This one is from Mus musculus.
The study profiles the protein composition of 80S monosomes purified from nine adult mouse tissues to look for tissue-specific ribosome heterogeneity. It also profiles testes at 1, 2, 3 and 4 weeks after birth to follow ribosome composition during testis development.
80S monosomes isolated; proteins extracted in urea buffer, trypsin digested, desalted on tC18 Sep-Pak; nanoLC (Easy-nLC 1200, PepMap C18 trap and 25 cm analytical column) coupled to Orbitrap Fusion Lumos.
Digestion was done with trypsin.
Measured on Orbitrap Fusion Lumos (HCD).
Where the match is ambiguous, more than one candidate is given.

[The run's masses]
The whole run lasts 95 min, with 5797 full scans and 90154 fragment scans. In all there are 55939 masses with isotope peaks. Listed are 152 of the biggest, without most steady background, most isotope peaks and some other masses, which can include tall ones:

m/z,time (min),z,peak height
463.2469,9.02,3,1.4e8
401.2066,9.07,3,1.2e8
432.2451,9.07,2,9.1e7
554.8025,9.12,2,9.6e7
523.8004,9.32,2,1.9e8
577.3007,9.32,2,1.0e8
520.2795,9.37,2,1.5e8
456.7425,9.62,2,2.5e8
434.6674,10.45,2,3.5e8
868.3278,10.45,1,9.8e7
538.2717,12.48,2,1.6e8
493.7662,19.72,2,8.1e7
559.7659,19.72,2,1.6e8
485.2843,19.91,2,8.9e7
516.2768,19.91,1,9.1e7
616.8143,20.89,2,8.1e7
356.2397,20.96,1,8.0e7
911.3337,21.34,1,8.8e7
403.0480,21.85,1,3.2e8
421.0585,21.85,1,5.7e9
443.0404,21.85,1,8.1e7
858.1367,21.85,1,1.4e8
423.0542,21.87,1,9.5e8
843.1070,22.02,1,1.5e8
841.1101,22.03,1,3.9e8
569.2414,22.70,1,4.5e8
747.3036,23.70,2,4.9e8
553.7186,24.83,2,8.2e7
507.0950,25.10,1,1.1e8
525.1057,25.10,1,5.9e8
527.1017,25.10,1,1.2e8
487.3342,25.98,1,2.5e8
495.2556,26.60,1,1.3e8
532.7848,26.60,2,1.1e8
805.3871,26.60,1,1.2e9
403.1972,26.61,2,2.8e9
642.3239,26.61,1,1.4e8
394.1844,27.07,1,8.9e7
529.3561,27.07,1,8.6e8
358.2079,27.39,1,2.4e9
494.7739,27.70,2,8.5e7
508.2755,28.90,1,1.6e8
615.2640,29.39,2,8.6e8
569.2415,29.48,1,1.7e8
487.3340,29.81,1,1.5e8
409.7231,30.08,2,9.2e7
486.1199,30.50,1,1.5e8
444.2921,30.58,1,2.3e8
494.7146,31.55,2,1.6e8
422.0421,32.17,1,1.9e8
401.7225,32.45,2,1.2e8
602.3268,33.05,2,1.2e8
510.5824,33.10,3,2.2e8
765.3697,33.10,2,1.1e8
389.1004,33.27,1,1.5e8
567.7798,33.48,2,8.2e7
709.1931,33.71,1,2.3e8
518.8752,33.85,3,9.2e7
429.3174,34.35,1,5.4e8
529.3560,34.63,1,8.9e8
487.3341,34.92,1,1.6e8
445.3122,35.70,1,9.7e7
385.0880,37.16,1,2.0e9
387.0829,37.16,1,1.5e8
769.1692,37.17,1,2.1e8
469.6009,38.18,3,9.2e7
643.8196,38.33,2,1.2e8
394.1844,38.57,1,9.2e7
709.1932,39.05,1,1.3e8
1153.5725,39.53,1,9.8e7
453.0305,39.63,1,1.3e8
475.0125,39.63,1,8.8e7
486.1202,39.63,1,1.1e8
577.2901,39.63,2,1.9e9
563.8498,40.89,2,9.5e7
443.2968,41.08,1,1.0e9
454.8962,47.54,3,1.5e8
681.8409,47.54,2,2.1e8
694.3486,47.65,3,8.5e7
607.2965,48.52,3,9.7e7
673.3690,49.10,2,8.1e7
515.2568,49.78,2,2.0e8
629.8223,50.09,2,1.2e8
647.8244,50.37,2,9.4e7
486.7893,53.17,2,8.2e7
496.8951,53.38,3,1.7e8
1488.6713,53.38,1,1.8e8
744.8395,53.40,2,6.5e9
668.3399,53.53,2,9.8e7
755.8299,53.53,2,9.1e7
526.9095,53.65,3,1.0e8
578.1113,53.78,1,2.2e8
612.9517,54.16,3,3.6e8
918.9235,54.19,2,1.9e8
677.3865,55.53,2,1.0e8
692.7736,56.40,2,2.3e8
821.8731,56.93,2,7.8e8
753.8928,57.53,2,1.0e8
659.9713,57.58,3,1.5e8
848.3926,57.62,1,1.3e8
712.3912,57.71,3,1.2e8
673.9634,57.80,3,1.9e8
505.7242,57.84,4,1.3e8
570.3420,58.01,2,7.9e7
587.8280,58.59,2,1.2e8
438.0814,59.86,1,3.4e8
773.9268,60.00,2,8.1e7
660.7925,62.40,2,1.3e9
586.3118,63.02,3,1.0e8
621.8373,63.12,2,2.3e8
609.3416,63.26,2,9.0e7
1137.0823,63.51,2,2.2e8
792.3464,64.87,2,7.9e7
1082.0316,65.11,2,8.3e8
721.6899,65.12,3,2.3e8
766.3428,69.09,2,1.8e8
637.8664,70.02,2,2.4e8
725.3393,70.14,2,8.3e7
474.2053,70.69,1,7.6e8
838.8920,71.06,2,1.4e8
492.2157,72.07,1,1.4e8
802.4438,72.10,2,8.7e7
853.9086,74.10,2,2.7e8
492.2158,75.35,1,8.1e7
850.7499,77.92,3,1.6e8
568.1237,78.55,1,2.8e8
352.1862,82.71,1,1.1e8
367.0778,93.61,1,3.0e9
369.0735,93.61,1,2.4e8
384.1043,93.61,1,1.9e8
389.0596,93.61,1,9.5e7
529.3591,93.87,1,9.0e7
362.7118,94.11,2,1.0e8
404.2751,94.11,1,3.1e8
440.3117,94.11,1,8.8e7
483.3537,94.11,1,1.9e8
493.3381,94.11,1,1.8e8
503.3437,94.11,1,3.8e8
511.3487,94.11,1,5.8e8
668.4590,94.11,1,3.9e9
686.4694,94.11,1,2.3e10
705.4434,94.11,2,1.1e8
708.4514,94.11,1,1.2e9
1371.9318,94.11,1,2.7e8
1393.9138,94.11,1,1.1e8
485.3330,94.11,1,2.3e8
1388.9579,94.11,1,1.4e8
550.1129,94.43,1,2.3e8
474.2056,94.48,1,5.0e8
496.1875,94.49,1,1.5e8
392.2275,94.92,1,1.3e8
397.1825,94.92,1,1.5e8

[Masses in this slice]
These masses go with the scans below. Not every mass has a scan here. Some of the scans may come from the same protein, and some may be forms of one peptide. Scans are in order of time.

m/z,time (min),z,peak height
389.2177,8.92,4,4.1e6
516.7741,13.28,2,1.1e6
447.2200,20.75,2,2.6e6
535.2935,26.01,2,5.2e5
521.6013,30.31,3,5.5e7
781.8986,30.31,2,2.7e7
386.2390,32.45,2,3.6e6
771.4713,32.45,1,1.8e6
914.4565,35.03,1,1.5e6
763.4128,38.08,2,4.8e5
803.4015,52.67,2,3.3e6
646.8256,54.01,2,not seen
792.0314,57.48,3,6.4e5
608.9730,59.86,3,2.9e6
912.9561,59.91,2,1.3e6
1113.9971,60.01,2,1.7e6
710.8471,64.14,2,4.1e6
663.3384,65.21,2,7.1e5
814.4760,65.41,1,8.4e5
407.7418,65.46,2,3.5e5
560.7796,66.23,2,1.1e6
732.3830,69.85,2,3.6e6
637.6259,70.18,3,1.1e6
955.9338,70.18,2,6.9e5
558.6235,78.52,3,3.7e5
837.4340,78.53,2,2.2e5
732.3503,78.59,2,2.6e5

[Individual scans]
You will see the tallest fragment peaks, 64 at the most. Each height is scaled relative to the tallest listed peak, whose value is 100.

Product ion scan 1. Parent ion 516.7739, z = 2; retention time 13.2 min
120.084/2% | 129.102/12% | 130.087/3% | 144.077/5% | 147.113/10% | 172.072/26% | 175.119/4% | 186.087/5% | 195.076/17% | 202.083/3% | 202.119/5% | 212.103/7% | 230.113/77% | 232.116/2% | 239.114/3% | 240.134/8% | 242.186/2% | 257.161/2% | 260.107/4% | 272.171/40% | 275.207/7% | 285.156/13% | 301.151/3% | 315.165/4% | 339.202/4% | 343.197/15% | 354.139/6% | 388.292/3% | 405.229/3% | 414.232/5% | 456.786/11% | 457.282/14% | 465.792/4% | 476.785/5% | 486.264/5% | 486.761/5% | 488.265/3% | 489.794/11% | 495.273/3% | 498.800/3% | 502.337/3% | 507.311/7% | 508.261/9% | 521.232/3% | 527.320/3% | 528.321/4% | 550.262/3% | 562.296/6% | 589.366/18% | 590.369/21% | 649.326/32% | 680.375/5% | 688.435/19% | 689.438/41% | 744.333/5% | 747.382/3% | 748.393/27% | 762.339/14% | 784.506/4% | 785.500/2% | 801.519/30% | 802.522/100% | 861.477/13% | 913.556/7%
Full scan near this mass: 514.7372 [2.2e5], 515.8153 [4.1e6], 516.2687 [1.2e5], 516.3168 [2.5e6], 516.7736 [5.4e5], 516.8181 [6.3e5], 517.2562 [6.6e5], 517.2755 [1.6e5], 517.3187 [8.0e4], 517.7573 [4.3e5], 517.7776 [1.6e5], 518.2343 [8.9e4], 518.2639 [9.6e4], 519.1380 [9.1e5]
Assigned peaks: {"y1": 147.113, "y5": 562.296, "y6": 649.326, "y7": 748.393, "y8": 861.477, "b1": 172.072, "b2": 285.156, "y1-H2O": 129.102, "y1-NH3": 130.087, "a1": 144.077, "a2": 257.161, "precursor-NH3++": 508.261}
Peptide: [Carbamyl]-QIVSGSRDK
Probability correct: 0.85
Other contenders: something else (prob. 0.15)

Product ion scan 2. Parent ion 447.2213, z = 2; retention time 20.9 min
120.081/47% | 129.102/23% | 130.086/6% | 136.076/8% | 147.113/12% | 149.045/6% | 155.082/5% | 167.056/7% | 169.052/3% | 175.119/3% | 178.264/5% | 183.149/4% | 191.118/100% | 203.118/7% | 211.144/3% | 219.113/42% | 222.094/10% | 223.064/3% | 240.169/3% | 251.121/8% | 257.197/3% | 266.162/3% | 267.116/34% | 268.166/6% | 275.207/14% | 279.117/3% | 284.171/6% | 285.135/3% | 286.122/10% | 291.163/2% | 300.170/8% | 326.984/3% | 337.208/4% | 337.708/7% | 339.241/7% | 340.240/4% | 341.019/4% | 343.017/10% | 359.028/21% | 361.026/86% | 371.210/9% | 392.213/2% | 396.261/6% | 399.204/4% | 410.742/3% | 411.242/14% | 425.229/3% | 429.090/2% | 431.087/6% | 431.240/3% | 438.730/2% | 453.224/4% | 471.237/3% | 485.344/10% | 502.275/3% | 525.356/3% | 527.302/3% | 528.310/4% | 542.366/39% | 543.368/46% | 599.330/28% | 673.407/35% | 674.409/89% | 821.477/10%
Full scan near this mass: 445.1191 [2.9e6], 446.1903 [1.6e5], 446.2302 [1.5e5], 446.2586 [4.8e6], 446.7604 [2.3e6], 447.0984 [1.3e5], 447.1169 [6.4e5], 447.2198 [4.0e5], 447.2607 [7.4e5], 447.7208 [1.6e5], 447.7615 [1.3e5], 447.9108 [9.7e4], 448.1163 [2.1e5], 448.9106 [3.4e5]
Assigned peaks: {"y1": 147.113, "y2": 284.171, "y3": 431.240, "y4": 502.275, "y5": 599.330, "y5++": 300.170, "y1-H2O": 129.102, "y1-NH3": 130.086, "y2-H2O": 266.162, "a2": 267.116, "immonium F": 120.081, "immonium Y": 136.076}
Peptide: MYPAFHK
Probability correct: 0.99

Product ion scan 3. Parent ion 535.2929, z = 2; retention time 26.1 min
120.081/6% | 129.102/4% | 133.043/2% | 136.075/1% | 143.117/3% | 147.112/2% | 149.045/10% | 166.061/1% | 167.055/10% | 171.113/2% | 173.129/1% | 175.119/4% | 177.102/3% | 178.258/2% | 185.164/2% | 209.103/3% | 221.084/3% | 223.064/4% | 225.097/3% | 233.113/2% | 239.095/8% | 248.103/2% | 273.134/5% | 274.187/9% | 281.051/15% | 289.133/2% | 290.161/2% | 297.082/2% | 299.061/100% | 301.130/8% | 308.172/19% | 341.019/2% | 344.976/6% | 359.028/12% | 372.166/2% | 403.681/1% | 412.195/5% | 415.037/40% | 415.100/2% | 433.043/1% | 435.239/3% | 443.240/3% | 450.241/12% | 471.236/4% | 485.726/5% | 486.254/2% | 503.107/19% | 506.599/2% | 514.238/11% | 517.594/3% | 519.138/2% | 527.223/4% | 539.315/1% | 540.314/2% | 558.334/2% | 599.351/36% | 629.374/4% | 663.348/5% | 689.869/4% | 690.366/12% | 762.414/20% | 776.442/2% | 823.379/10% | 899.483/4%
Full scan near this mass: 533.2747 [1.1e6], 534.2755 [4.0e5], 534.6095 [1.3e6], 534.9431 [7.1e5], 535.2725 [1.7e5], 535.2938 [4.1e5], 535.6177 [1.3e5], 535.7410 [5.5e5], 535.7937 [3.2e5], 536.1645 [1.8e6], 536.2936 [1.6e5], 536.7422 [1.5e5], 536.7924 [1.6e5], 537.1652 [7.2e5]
Assigned peaks: {"y1": 175.119, "y2": 274.187, "y5": 599.351, "y6": 762.414, "y7++": 450.241, "b2": 171.113, "b3": 308.172, "b4": 471.236, "b3-H2O": 290.161, "a2": 143.117, "a4": 443.240, "int AHY": 372.166, "immonium Y": 136.075}
Peptide: VAHYPVEVR
Probability correct: 0.98

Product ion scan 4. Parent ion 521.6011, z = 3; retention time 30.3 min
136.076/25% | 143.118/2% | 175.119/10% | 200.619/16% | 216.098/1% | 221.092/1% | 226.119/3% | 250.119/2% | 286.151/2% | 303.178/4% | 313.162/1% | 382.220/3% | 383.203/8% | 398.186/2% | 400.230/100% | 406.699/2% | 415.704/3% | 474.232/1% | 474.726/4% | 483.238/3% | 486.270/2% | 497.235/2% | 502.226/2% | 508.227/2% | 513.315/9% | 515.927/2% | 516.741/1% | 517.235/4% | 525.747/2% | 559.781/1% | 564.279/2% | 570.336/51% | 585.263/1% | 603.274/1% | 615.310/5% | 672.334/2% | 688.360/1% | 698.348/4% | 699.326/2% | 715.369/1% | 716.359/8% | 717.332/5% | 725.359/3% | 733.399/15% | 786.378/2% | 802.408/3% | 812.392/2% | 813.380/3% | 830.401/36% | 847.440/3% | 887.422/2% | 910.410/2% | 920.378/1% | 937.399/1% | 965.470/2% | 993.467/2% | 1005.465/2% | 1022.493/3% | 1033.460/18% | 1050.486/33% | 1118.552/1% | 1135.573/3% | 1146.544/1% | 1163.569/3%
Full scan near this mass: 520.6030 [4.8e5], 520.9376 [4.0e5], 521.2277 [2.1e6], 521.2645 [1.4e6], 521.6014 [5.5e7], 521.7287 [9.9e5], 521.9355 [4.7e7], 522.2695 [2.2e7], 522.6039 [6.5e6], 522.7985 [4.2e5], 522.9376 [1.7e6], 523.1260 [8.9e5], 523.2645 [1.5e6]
Assigned peaks: {"y1": 175.119, "y2": 303.178, "y3": 400.230, "y3++": 200.619, "y4": 513.315, "y5": 570.336, "y6": 733.399, "y7": 847.440, "y12++": 725.359, "b4": 486.270, "b5": 615.310, "b6": 716.359, "b7": 830.401, "b7++": 415.704, "b8": 993.467, "b8++": 497.235, "b9": 1050.486, "b9++": 525.747, "b10": 1163.569, "y2-NH3": 286.151, "y3-H2O": 382.220, "y3-NH3": 383.203, "b6-H2O": 698.348, "b6-NH3": 699.326, "b7-H2O": 812.392, "b7-NH3": 813.380, "b7-H2O++": 406.699, "b9-NH3": 1033.460, "b9-H2O++": 516.741, "b9-NH3++": 517.235, "b10-NH3": 1146.544, "a6": 688.360, "a7": 802.408, "a8": 965.470, "a9": 1022.493, "a10": 1135.573, "precursor-NH3+++": 515.927, "int TN": 216.098, "int YG": 221.092, "int PQ": 226.119, "int TRDE": 502.226, "immonium Y": 136.076}
Peptide: LTRDETNYGIPQR
Probability correct: 0.99

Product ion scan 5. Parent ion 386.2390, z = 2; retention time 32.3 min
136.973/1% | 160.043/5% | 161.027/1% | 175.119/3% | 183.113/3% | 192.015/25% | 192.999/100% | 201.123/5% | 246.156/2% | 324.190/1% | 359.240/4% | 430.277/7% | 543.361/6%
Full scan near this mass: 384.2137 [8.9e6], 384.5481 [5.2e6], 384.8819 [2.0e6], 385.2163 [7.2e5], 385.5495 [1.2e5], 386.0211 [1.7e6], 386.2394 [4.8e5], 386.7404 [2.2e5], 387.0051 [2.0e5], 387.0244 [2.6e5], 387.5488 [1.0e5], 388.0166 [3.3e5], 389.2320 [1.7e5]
Assigned peaks: {"y1": 175.119, "y2": 246.156, "y3": 359.240, "y4": 430.277, "y5": 543.361, "b3-H2O": 324.190, "a2": 201.123}
Peptide: EVLALAR
Probability correct: 0.95

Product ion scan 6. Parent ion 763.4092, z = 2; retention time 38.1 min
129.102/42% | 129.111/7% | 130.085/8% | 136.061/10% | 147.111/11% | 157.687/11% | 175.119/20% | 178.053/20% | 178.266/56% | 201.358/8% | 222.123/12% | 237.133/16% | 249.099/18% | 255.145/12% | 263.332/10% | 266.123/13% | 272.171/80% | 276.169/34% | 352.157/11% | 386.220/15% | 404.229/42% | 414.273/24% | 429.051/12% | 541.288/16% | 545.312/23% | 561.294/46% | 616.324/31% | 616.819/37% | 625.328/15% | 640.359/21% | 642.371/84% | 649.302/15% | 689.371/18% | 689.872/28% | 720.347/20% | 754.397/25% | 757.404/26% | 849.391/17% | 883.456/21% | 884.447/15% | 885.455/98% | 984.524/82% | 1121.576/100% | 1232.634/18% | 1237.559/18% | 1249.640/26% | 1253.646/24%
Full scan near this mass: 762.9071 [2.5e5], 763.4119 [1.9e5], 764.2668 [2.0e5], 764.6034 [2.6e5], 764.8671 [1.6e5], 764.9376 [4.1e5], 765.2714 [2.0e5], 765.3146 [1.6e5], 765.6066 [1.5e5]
Assigned peaks: {"y1": 175.119, "y2": 272.171, "y5": 642.371, "y6": 757.404, "y7": 885.455, "y8": 984.524, "y9": 1121.576, "y9++": 561.294, "y10": 1249.640, "y10++": 625.328, "y11++": 689.371, "b2": 276.169, "b3": 404.229, "b4": 541.288, "b5": 640.359, "b10": 1253.646, "y2-NH3": 255.145, "y10-H2O++": 616.324, "y10-NH3++": 616.819, "b3-H2O": 386.220, "precursor-NH3++": 754.397, "int HV": 237.133, "int QH": 266.123, "y11++ isotope": 689.872}
Peptide: FKQHVQDWAIPR via the M+1 peak
Probability correct: 0.99

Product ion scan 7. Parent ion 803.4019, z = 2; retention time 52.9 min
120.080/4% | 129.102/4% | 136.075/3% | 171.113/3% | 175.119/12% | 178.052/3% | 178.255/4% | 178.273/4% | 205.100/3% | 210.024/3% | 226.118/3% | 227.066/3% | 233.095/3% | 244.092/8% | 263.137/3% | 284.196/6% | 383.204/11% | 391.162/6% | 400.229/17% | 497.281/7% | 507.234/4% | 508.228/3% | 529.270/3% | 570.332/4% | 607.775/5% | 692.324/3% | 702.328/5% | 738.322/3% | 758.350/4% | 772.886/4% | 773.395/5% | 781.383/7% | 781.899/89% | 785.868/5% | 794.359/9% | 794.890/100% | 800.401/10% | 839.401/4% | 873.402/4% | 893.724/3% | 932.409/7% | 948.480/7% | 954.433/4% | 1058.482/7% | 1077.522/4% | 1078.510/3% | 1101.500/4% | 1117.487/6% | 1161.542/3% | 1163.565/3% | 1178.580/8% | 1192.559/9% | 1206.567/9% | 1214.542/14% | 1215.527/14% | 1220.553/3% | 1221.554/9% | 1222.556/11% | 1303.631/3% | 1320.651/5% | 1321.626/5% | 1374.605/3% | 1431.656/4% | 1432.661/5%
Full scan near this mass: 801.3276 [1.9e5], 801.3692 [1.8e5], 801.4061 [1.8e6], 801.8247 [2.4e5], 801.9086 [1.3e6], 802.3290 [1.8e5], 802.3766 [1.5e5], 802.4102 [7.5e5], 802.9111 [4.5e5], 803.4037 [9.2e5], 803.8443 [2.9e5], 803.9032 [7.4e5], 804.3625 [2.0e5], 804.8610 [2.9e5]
Compared with scan 4, this peptide measures about 43.01 Da heavier. The peaks in common include that scan's y1, y3 and y5. Moved by the same mass: scan 4's b4 to 529.270, b7 to 873.402, b10 to 1206.567.
Assigned peaks: {"y1": 175.119, "y3": 400.229, "y5": 570.332, "y8": 948.480, "y9": 1077.522, "y10": 1192.559, "b4": 529.270, "b7": 873.402, "b10": 1206.567, "b11": 1303.631, "b12": 1431.656, "y3-NH3": 383.204, "y12-NH3": 1432.661, "a1": 129.102, "a10": 1178.580, "precursor-NH3++": 794.890, "immonium Y": 136.075}
Peptide: [Carbamyl]-LTRDETNYGIPQR
Probability correct: 0.80
Other contenders: something else (prob. 0.20)

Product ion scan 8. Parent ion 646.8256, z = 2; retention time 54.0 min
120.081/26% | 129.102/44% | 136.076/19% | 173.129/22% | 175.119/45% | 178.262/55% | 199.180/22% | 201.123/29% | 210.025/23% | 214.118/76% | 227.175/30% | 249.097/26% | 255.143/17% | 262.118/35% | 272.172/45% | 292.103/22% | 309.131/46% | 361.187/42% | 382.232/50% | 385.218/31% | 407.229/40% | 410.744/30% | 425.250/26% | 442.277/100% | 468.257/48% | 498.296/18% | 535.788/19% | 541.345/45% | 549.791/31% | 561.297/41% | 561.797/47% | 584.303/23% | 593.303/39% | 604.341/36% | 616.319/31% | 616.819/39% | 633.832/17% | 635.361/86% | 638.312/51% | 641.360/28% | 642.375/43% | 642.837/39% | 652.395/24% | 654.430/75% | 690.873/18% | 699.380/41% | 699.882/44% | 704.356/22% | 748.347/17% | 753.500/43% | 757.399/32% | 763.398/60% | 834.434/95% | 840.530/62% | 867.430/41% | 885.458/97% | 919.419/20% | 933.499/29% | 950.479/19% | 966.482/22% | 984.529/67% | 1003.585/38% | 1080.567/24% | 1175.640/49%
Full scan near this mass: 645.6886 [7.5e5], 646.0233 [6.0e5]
Assigned peaks: {"y1": 175.119, "y2": 272.172, "y5": 642.375, "y6": 757.399, "y7": 885.458, "y8": 984.529, "y9++": 561.297, "b2": 309.131, "y2-NH3": 255.143, "b2-NH3": 292.103, "precursor-NH3++": 638.312, "y9++ isotope": 561.797}
Peptide: [Carbamyl]-QHVQDWAIPR
Probability correct: 0.85
Other contenders: something else (prob. 0.15)

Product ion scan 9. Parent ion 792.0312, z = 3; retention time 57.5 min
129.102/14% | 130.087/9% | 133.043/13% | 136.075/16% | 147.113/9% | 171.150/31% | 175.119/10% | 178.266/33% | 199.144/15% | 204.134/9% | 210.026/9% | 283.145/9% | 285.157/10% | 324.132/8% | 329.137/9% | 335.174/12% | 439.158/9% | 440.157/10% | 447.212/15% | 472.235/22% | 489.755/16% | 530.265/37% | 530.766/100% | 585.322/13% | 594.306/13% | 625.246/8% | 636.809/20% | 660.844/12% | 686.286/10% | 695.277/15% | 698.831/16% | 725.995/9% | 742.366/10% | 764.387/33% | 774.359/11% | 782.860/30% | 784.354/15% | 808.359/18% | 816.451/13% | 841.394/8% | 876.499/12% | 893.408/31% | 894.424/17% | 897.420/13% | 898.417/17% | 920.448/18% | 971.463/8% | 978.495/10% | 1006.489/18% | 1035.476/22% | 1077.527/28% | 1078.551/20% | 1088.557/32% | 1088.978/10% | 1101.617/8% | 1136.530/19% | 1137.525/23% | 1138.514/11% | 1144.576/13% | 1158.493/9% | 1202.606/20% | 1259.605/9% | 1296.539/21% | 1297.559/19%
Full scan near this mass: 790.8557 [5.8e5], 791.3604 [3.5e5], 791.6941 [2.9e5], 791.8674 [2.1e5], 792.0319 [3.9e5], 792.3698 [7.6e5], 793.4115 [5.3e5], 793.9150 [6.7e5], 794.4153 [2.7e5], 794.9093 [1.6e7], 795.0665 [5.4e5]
Assigned peaks: {"y1": 147.113, "y2": 204.134, "y3": 335.174, "y4": 472.235, "y5": 585.322, "y8": 920.448, "y9": 1035.476, "y10": 1136.530, "y11": 1296.539, "y22++": 1137.525, "b2": 199.144, "b7": 594.306, "b10": 893.408, "b10++": 447.212, "b11": 1006.489, "b12": 1077.527, "y1-H2O": 129.102, "y1-NH3": 130.087, "b12-H2O++": 530.265, "a2": 171.150, "a11": 978.495, "immonium C(cam)": 133.043, "b12-H2O++ isotope": 530.766}
Peptide: VVGGGHSPSDIAC[Carbamidomethyl]TDGFMIHMGK via the M+1 peak
Probability correct: 0.99

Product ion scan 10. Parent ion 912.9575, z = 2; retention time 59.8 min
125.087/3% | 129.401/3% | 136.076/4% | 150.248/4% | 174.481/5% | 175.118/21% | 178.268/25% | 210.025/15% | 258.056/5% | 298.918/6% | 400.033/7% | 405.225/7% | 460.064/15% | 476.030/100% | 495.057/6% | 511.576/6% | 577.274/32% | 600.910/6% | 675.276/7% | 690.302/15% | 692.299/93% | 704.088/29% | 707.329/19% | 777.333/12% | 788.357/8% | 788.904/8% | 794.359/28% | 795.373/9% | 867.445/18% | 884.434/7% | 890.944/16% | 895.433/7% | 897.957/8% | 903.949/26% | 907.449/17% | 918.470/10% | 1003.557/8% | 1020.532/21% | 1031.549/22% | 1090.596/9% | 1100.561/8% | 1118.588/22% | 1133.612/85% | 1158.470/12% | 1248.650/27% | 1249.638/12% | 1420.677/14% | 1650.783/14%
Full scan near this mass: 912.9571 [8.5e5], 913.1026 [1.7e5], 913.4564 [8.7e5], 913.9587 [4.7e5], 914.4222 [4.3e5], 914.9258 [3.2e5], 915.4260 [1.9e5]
Assigned peaks: {"y1": 175.118, "y5": 707.329, "y6": 794.359, "y7": 907.449, "y8": 1020.532, "y9": 1133.612, "y10": 1248.650, "y12": 1420.677, "y13++": 788.904, "b3": 405.225, "b5": 577.274, "b6": 692.299, "b8": 918.470, "b9": 1031.549, "b10": 1118.588, "b14": 1650.783, "y5-NH3": 690.302, "y6-NH3": 777.333, "b6-NH3": 675.276, "b7-NH3": 788.357, "b10-H2O": 1100.561, "a9": 1003.557, "a10": 1090.596, "precursor-H2O++": 903.949}
Peptide: FTRGDDILLSPC[Carbamidomethyl]FQR
Probability correct: 0.99

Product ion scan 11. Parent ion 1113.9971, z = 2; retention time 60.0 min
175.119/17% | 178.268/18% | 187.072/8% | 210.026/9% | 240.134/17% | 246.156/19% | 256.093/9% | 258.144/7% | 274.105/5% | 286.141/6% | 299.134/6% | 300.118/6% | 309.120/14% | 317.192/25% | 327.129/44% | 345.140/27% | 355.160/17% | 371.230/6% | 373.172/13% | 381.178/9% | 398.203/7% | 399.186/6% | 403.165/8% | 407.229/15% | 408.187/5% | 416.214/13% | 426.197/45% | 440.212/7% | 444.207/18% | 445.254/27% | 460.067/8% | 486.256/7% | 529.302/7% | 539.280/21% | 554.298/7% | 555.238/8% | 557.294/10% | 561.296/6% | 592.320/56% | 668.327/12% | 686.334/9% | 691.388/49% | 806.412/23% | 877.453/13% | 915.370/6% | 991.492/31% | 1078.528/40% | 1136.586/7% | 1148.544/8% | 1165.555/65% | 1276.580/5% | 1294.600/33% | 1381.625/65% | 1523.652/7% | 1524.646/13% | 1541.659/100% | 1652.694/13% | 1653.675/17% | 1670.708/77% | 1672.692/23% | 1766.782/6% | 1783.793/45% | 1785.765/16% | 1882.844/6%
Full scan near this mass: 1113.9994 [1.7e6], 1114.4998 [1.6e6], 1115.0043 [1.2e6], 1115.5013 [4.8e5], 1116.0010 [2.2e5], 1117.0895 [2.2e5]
Assigned peaks: {"y1": 175.119, "y2": 246.156, "y3": 317.192, "y4": 445.254, "y5": 592.320, "y6": 691.388, "y7": 806.412, "y8": 877.453, "y9": 991.492, "y10": 1078.528, "y11": 1165.555, "y12": 1294.600, "y13": 1381.625, "y14": 1541.659, "y15": 1670.708, "y16": 1783.793, "y17": 1882.844, "b2": 187.072, "b4": 345.140, "b5": 444.207, "b6": 557.294, "b7": 686.334, "y11-NH3": 1148.544, "y12-H2O": 1276.580, "y14-H2O": 1523.652, "y14-NH3": 1524.646, "y15-H2O": 1652.694, "y15-NH3": 1653.675, "y16-NH3": 1766.782, "b4-H2O": 327.129, "b5-H2O": 426.197, "b6-H2O": 539.280, "b7-H2O": 668.327, "a5": 416.214, "int GTV-H2O": 240.134, "int DGT-H2O": 256.093, "int GTV": 258.144, "int DGT": 274.105, "int ADV": 286.141, "int GTVL": 371.230, "int DGTV": 373.172, "int LEC[Carbamidomethyl]": 403.165}
Peptide: ADGTVLEC[Carbamidomethyl]SESSNADVFQAAR
Probability correct: 0.99

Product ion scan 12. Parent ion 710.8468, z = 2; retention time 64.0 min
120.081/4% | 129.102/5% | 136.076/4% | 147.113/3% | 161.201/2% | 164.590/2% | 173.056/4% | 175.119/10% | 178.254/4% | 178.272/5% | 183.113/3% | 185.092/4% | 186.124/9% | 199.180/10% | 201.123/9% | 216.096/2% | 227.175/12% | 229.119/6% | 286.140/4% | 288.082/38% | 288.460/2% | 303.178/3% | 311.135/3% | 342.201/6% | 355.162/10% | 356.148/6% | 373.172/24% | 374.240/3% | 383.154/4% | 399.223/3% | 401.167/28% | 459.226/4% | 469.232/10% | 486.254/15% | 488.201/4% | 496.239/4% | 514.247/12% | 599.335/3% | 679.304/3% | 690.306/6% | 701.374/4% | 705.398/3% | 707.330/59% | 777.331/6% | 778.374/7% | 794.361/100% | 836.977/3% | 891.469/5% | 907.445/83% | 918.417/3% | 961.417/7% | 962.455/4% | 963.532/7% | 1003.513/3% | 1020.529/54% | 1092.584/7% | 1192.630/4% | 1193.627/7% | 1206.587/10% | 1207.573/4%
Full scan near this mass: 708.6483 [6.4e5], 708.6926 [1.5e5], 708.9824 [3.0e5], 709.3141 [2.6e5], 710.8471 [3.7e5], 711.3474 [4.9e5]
Compared with scan 10, this peptide measures about 404.22 Da lighter. Recurring here: that scan's y1, y5, y6, y7 and y8. Shifted by that mass: that scan's b5 to 173.056 (b2 here), b6 to 288.082 (b3 here), b8 to 514.247 (b5 here).
Assigned peaks: {"y1": 175.119, "y2": 303.178, "y5": 707.330, "y6": 794.361, "y7": 907.445, "y8": 1020.529, "b2": 173.056, "b3": 288.082, "b4": 401.167, "b5": 514.247, "y5-NH3": 690.306, "y6-NH3": 777.331, "b4-H2O": 383.154, "b5-H2O": 496.239, "a4": 373.172, "a5": 486.254, "int LS-H2O": 183.113, "int SP": 185.092, "int IL-CO": 199.180, "int LS": 201.123, "int IL": 227.175, "int DI": 229.119, "int DIL": 342.201, "immonium F": 120.081}
Peptide: GDDILLSPC[Carbamidomethyl]FQR
Probability correct: 0.99

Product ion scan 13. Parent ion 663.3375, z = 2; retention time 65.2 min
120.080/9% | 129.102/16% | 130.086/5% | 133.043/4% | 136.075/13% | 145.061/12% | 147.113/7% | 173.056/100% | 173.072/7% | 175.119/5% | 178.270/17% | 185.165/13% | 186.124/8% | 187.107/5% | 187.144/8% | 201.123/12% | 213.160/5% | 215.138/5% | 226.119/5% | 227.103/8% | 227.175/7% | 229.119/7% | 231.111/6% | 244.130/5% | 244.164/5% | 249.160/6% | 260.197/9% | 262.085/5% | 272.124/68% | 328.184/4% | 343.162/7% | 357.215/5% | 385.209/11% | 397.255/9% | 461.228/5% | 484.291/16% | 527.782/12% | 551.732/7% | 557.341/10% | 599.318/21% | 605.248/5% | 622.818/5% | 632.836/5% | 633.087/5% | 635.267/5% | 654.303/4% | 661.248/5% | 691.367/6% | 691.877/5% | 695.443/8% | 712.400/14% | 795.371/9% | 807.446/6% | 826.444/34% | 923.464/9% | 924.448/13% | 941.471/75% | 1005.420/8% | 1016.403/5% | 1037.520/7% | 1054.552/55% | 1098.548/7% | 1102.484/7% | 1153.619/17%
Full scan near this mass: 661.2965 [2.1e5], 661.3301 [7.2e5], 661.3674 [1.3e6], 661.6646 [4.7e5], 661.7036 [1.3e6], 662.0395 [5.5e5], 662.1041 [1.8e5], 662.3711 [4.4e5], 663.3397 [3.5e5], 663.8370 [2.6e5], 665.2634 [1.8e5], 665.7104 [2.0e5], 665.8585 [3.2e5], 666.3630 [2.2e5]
Assigned peaks: {"y1": 147.113, "y2": 260.197, "y3": 397.255, "y4": 484.291, "y5": 599.318, "y6": 712.400, "y7": 826.444, "y8": 941.471, "y9": 1054.552, "y9++": 527.782, "y10": 1153.619, "b1": 173.056, "b2": 272.124, "b3": 385.209, "y1-H2O": 129.102, "y1-NH3": 130.086, "y8-H2O": 923.464, "y8-NH3": 924.448, "y9-NH3": 1037.520, "a1": 145.061, "a2": 244.130, "a3": 357.215, "int VL-CO": 185.165, "int LD-CO": 201.123, "int VL": 213.160, "int LD": 229.119, "int LDN": 343.162}
Peptide: [Carbamyl]-EVLDNLDSHLK
Probability correct: 0.90

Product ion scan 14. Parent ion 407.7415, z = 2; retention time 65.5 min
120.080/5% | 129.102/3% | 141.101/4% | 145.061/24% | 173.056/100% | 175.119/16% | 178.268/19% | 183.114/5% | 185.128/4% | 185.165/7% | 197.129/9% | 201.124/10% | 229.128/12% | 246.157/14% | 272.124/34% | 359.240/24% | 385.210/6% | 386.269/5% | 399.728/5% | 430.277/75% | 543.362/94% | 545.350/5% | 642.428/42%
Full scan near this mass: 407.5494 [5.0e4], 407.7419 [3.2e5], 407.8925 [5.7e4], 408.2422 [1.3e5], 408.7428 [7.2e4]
Against scan 5, this peptide measures about 43.00 Da heavier. Recurring here: that scan's y1, y2, y3, y4 and y5.
Assigned peaks: {"y1": 175.119, "y2": 246.157, "y3": 359.240, "y4": 430.277, "y5": 543.362, "y6": 642.428, "b1": 173.056, "b2": 272.124, "b3": 385.210, "y2-NH3": 229.128, "a1": 145.061, "int LA": 185.128}
Peptide: [Carbamyl]-EVLALAR
Probability correct: 0.90

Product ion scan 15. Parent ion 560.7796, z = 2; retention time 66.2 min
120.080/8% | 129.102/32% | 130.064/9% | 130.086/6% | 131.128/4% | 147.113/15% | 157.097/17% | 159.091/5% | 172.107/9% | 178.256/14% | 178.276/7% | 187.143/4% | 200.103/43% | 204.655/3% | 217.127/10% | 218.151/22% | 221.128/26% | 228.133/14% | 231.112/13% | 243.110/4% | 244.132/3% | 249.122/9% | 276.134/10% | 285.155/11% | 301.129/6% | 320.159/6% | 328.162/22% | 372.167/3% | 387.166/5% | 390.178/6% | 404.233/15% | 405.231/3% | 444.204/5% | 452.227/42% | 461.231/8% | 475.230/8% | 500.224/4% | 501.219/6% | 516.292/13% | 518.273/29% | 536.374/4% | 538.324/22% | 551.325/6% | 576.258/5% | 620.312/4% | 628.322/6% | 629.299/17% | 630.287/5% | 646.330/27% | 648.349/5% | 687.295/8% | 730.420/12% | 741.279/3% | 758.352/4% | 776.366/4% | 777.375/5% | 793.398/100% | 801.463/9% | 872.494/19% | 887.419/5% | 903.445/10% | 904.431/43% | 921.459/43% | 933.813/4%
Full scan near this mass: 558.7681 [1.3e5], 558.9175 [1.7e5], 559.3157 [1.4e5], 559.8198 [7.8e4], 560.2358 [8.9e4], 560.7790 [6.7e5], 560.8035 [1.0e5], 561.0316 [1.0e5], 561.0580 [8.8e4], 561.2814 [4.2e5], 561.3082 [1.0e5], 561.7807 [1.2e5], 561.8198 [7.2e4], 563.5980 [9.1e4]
Assigned peaks: {"y1": 147.113, "y2": 218.151, "y3": 404.233, "y4": 518.273, "y5": 646.330, "y6": 793.398, "y7": 921.459, "y7++": 461.231, "b2": 200.103, "b3": 328.162, "b4": 475.230, "y1-H2O": 129.102, "y1-NH3": 130.086, "y5-NH3": 629.299, "y6-NH3": 776.366, "y7-NH3": 904.431, "a2": 172.107, "int VQ": 228.133, "int QN": 243.110, "int QF": 276.134, "int NW": 301.129, "int NWA": 372.167, "int FQN": 390.178, "int QNWA": 500.224, "int FQNW": 576.258, "immonium F": 120.080, "immonium W": 159.091}
Peptide: [Carbamyl]-GVQFQNWAK
Probability correct: 0.85
Other contenders: something else (prob. 0.15)

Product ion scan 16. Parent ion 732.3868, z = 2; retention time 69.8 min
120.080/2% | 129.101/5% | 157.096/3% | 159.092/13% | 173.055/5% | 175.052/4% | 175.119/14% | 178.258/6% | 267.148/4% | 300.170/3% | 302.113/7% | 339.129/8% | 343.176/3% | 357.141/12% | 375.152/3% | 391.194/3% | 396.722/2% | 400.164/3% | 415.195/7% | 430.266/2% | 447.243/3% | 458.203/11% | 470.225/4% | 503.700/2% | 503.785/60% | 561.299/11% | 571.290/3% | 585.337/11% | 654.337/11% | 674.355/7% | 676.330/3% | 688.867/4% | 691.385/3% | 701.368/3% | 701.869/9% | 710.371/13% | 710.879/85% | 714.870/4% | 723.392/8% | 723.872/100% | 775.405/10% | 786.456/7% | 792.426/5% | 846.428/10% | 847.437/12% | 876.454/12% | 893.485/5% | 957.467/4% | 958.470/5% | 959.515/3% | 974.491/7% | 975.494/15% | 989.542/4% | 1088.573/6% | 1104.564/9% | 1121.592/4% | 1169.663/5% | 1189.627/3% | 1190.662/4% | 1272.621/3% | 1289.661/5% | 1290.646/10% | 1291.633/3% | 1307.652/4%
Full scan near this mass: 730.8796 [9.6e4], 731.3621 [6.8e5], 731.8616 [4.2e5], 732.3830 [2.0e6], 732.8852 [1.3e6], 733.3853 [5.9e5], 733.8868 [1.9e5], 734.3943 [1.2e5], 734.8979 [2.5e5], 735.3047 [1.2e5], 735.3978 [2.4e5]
Assigned peaks: {"y1": 175.119, "y6": 691.385, "y7": 792.426, "y7++": 396.722, "y8": 893.485, "y8++": 447.243, "y9++": 503.785, "y10": 1121.592, "y10++": 561.299, "y11++": 654.337, "b1": 157.096, "b2": 343.176, "b3": 458.203, "b4": 571.290, "b11": 1289.661, "y6-NH3": 674.355, "y7-NH3": 775.405, "y8-NH3": 876.454, "y9-NH3": 989.542, "y10-NH3": 1104.564, "y11-NH3": 1290.646, "b11-NH3": 1272.621, "a1": 129.101, "precursor-NH3++": 723.872, "int WD": 302.113, "int WDL": 415.195, "immonium W": 159.092}
Peptide: [Carbamyl]-LWDLTTGTTTRR
Probability correct: 0.85
Other contenders: something else (prob. 0.15)

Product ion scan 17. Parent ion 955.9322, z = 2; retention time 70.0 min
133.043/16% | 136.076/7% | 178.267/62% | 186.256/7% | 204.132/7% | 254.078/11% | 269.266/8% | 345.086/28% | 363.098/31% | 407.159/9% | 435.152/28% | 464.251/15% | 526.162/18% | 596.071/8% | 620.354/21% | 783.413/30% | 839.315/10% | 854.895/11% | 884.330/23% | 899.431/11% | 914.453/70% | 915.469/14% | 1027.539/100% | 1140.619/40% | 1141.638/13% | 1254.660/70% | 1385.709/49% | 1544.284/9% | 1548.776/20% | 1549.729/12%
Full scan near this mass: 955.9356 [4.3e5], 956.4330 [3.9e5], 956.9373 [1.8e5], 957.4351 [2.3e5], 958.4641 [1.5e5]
Assigned peaks: {"y2": 204.132, "y4": 464.251, "y5": 620.354, "y6": 783.413, "y7": 914.453, "y8": 1027.539, "y9": 1140.619, "y10": 1254.660, "y11": 1385.709, "y12": 1548.776, "y13++": 854.895, "b3": 363.098, "b4": 526.162, "b7": 884.330, "b3-H2O": 345.086, "immonium C(cam)": 133.043, "immonium Y": 136.076}
Peptide: DSC[Carbamidomethyl]YMNIIMYRPYGK
Probability correct: 0.99

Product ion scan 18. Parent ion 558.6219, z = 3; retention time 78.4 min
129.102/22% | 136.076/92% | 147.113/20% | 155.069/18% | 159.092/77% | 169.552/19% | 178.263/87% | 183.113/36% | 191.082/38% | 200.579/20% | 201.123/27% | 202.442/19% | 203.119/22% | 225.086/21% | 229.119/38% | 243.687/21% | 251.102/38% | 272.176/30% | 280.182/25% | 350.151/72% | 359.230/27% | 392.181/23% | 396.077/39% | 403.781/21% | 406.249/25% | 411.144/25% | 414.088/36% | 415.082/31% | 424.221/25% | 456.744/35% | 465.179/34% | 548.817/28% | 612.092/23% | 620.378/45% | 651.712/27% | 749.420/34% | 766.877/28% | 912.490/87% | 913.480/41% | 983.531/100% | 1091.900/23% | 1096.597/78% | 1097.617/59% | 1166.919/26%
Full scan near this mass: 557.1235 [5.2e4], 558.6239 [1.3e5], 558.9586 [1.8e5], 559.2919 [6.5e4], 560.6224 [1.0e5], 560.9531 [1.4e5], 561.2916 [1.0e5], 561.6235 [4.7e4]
Assigned peaks: {"y1": 147.113, "y3": 406.249, "y5": 620.378, "y6": 749.420, "y7": 912.490, "y7++": 456.744, "y8": 983.531, "y9": 1096.597, "y9++": 548.817, "b2": 229.119, "b3": 392.181, "y1-H2O": 129.102, "a2": 201.123, "int YW": 350.151, "int DYW": 465.179, "immonium Y": 136.076, "immonium W": 159.092}
Peptide: LDYWLAYETIMKK
Probability correct: 0.99

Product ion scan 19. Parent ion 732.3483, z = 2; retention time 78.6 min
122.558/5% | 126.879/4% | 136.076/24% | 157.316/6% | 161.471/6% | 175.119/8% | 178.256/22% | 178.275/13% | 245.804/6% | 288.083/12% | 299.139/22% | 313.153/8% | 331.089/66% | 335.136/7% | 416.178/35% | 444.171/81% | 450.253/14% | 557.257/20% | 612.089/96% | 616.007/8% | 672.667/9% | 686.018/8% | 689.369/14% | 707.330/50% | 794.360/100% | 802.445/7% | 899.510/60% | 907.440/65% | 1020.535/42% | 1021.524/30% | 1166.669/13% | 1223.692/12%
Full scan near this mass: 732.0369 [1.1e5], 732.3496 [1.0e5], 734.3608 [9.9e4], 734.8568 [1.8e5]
Against scan 12, this peptide measures about 43.00 Da heavier. The peaks in common include scan 12's y1, y5, y6, y7 and y8. Moved by the same mass: that scan's b3 to 331.089, b4 to 444.171, b5 to 557.257.
Assigned peaks: {"y1": 175.119, "y5": 707.330, "y6": 794.360, "y7": 907.440, "y8": 1020.535, "b3": 331.089, "b4": 444.171, "b5": 557.257, "a4": 416.178}
Peptide: [Carbamyl]-GDDILLSPC[Carbamidomethyl]FQR
Probability correct: 0.85
Other contenders: something else (prob. 0.15)

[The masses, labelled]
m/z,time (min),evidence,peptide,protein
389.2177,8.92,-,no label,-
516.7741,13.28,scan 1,[Carbamyl]-QIVSGSRDK,Rack1
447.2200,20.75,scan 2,MYPAFHK,Gulo
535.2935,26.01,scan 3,VAHYPVEVR,Gulo
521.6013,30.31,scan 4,LTRDETNYGIPQR,Rack1
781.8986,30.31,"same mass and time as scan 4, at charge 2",LTRDETNYGIPQR,Rack1
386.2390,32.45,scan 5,EVLALAR,Gulo
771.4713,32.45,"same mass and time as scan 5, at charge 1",EVLALAR,Gulo
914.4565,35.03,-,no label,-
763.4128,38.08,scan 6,FKQHVQDWAIPR via the M+1 peak,Gulo
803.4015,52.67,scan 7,[Carbamyl]-LTRDETNYGIPQR (uncertain),"Rack1, if the peptide is right"
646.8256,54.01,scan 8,[Carbamyl]-QHVQDWAIPR,Gulo
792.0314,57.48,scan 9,VVGGGHSPSDIAC[Carbamidomethyl]TDGFMIHMGK via the M+1 peak,Gulo
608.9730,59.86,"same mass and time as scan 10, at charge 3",FTRGDDILLSPC[Carbamidomethyl]FQR,Gulo
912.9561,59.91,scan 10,FTRGDDILLSPC[Carbamidomethyl]FQR,Gulo
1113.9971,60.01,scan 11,ADGTVLEC[Carbamidomethyl]SESSNADVFQAAR,Gulo
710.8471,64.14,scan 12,GDDILLSPC[Carbamidomethyl]FQR,Gulo
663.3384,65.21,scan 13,[Carbamyl]-EVLDNLDSHLK,Gulo
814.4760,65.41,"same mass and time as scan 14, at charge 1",[Carbamyl]-EVLALAR,Gulo
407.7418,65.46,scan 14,[Carbamyl]-EVLALAR,Gulo
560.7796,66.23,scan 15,[Carbamyl]-GVQFQNWAK,Gulo
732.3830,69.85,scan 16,[Carbamyl]-LWDLTTGTTTRR,Rack1
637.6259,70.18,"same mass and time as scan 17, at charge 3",DSC[Carbamidomethyl]YMNIIMYRPYGK,Gulo
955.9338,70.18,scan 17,DSC[Carbamidomethyl]YMNIIMYRPYGK,Gulo
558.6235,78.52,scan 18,LDYWLAYETIMKK,Gulo
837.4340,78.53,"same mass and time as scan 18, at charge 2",LDYWLAYETIMKK,Gulo
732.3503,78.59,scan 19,[Carbamyl]-GDDILLSPC[Carbamidomethyl]FQR,Gulo

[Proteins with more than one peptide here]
- Scans 1, 4 and 16: 3 peptides of Small ribosomal subunit protein RACK1 (Rack1, P68040). These scans cover residues 45-57, 89-100 and 119-127 of its 317 residues. Scan 7 may belong here too.
- Scans 2, 3, 5, 6, 8, 9, 10, 11, 12, 13, 14, 15, 17, 18 and 19: 13 peptides of L-gulonolactone oxidase (Gulo, P58710). These scans cover residues 7-15, 35-41, 49-71, 148-168, 201-211, 302-313, 334-372, 377-389 and 410-416 of its 440 residues.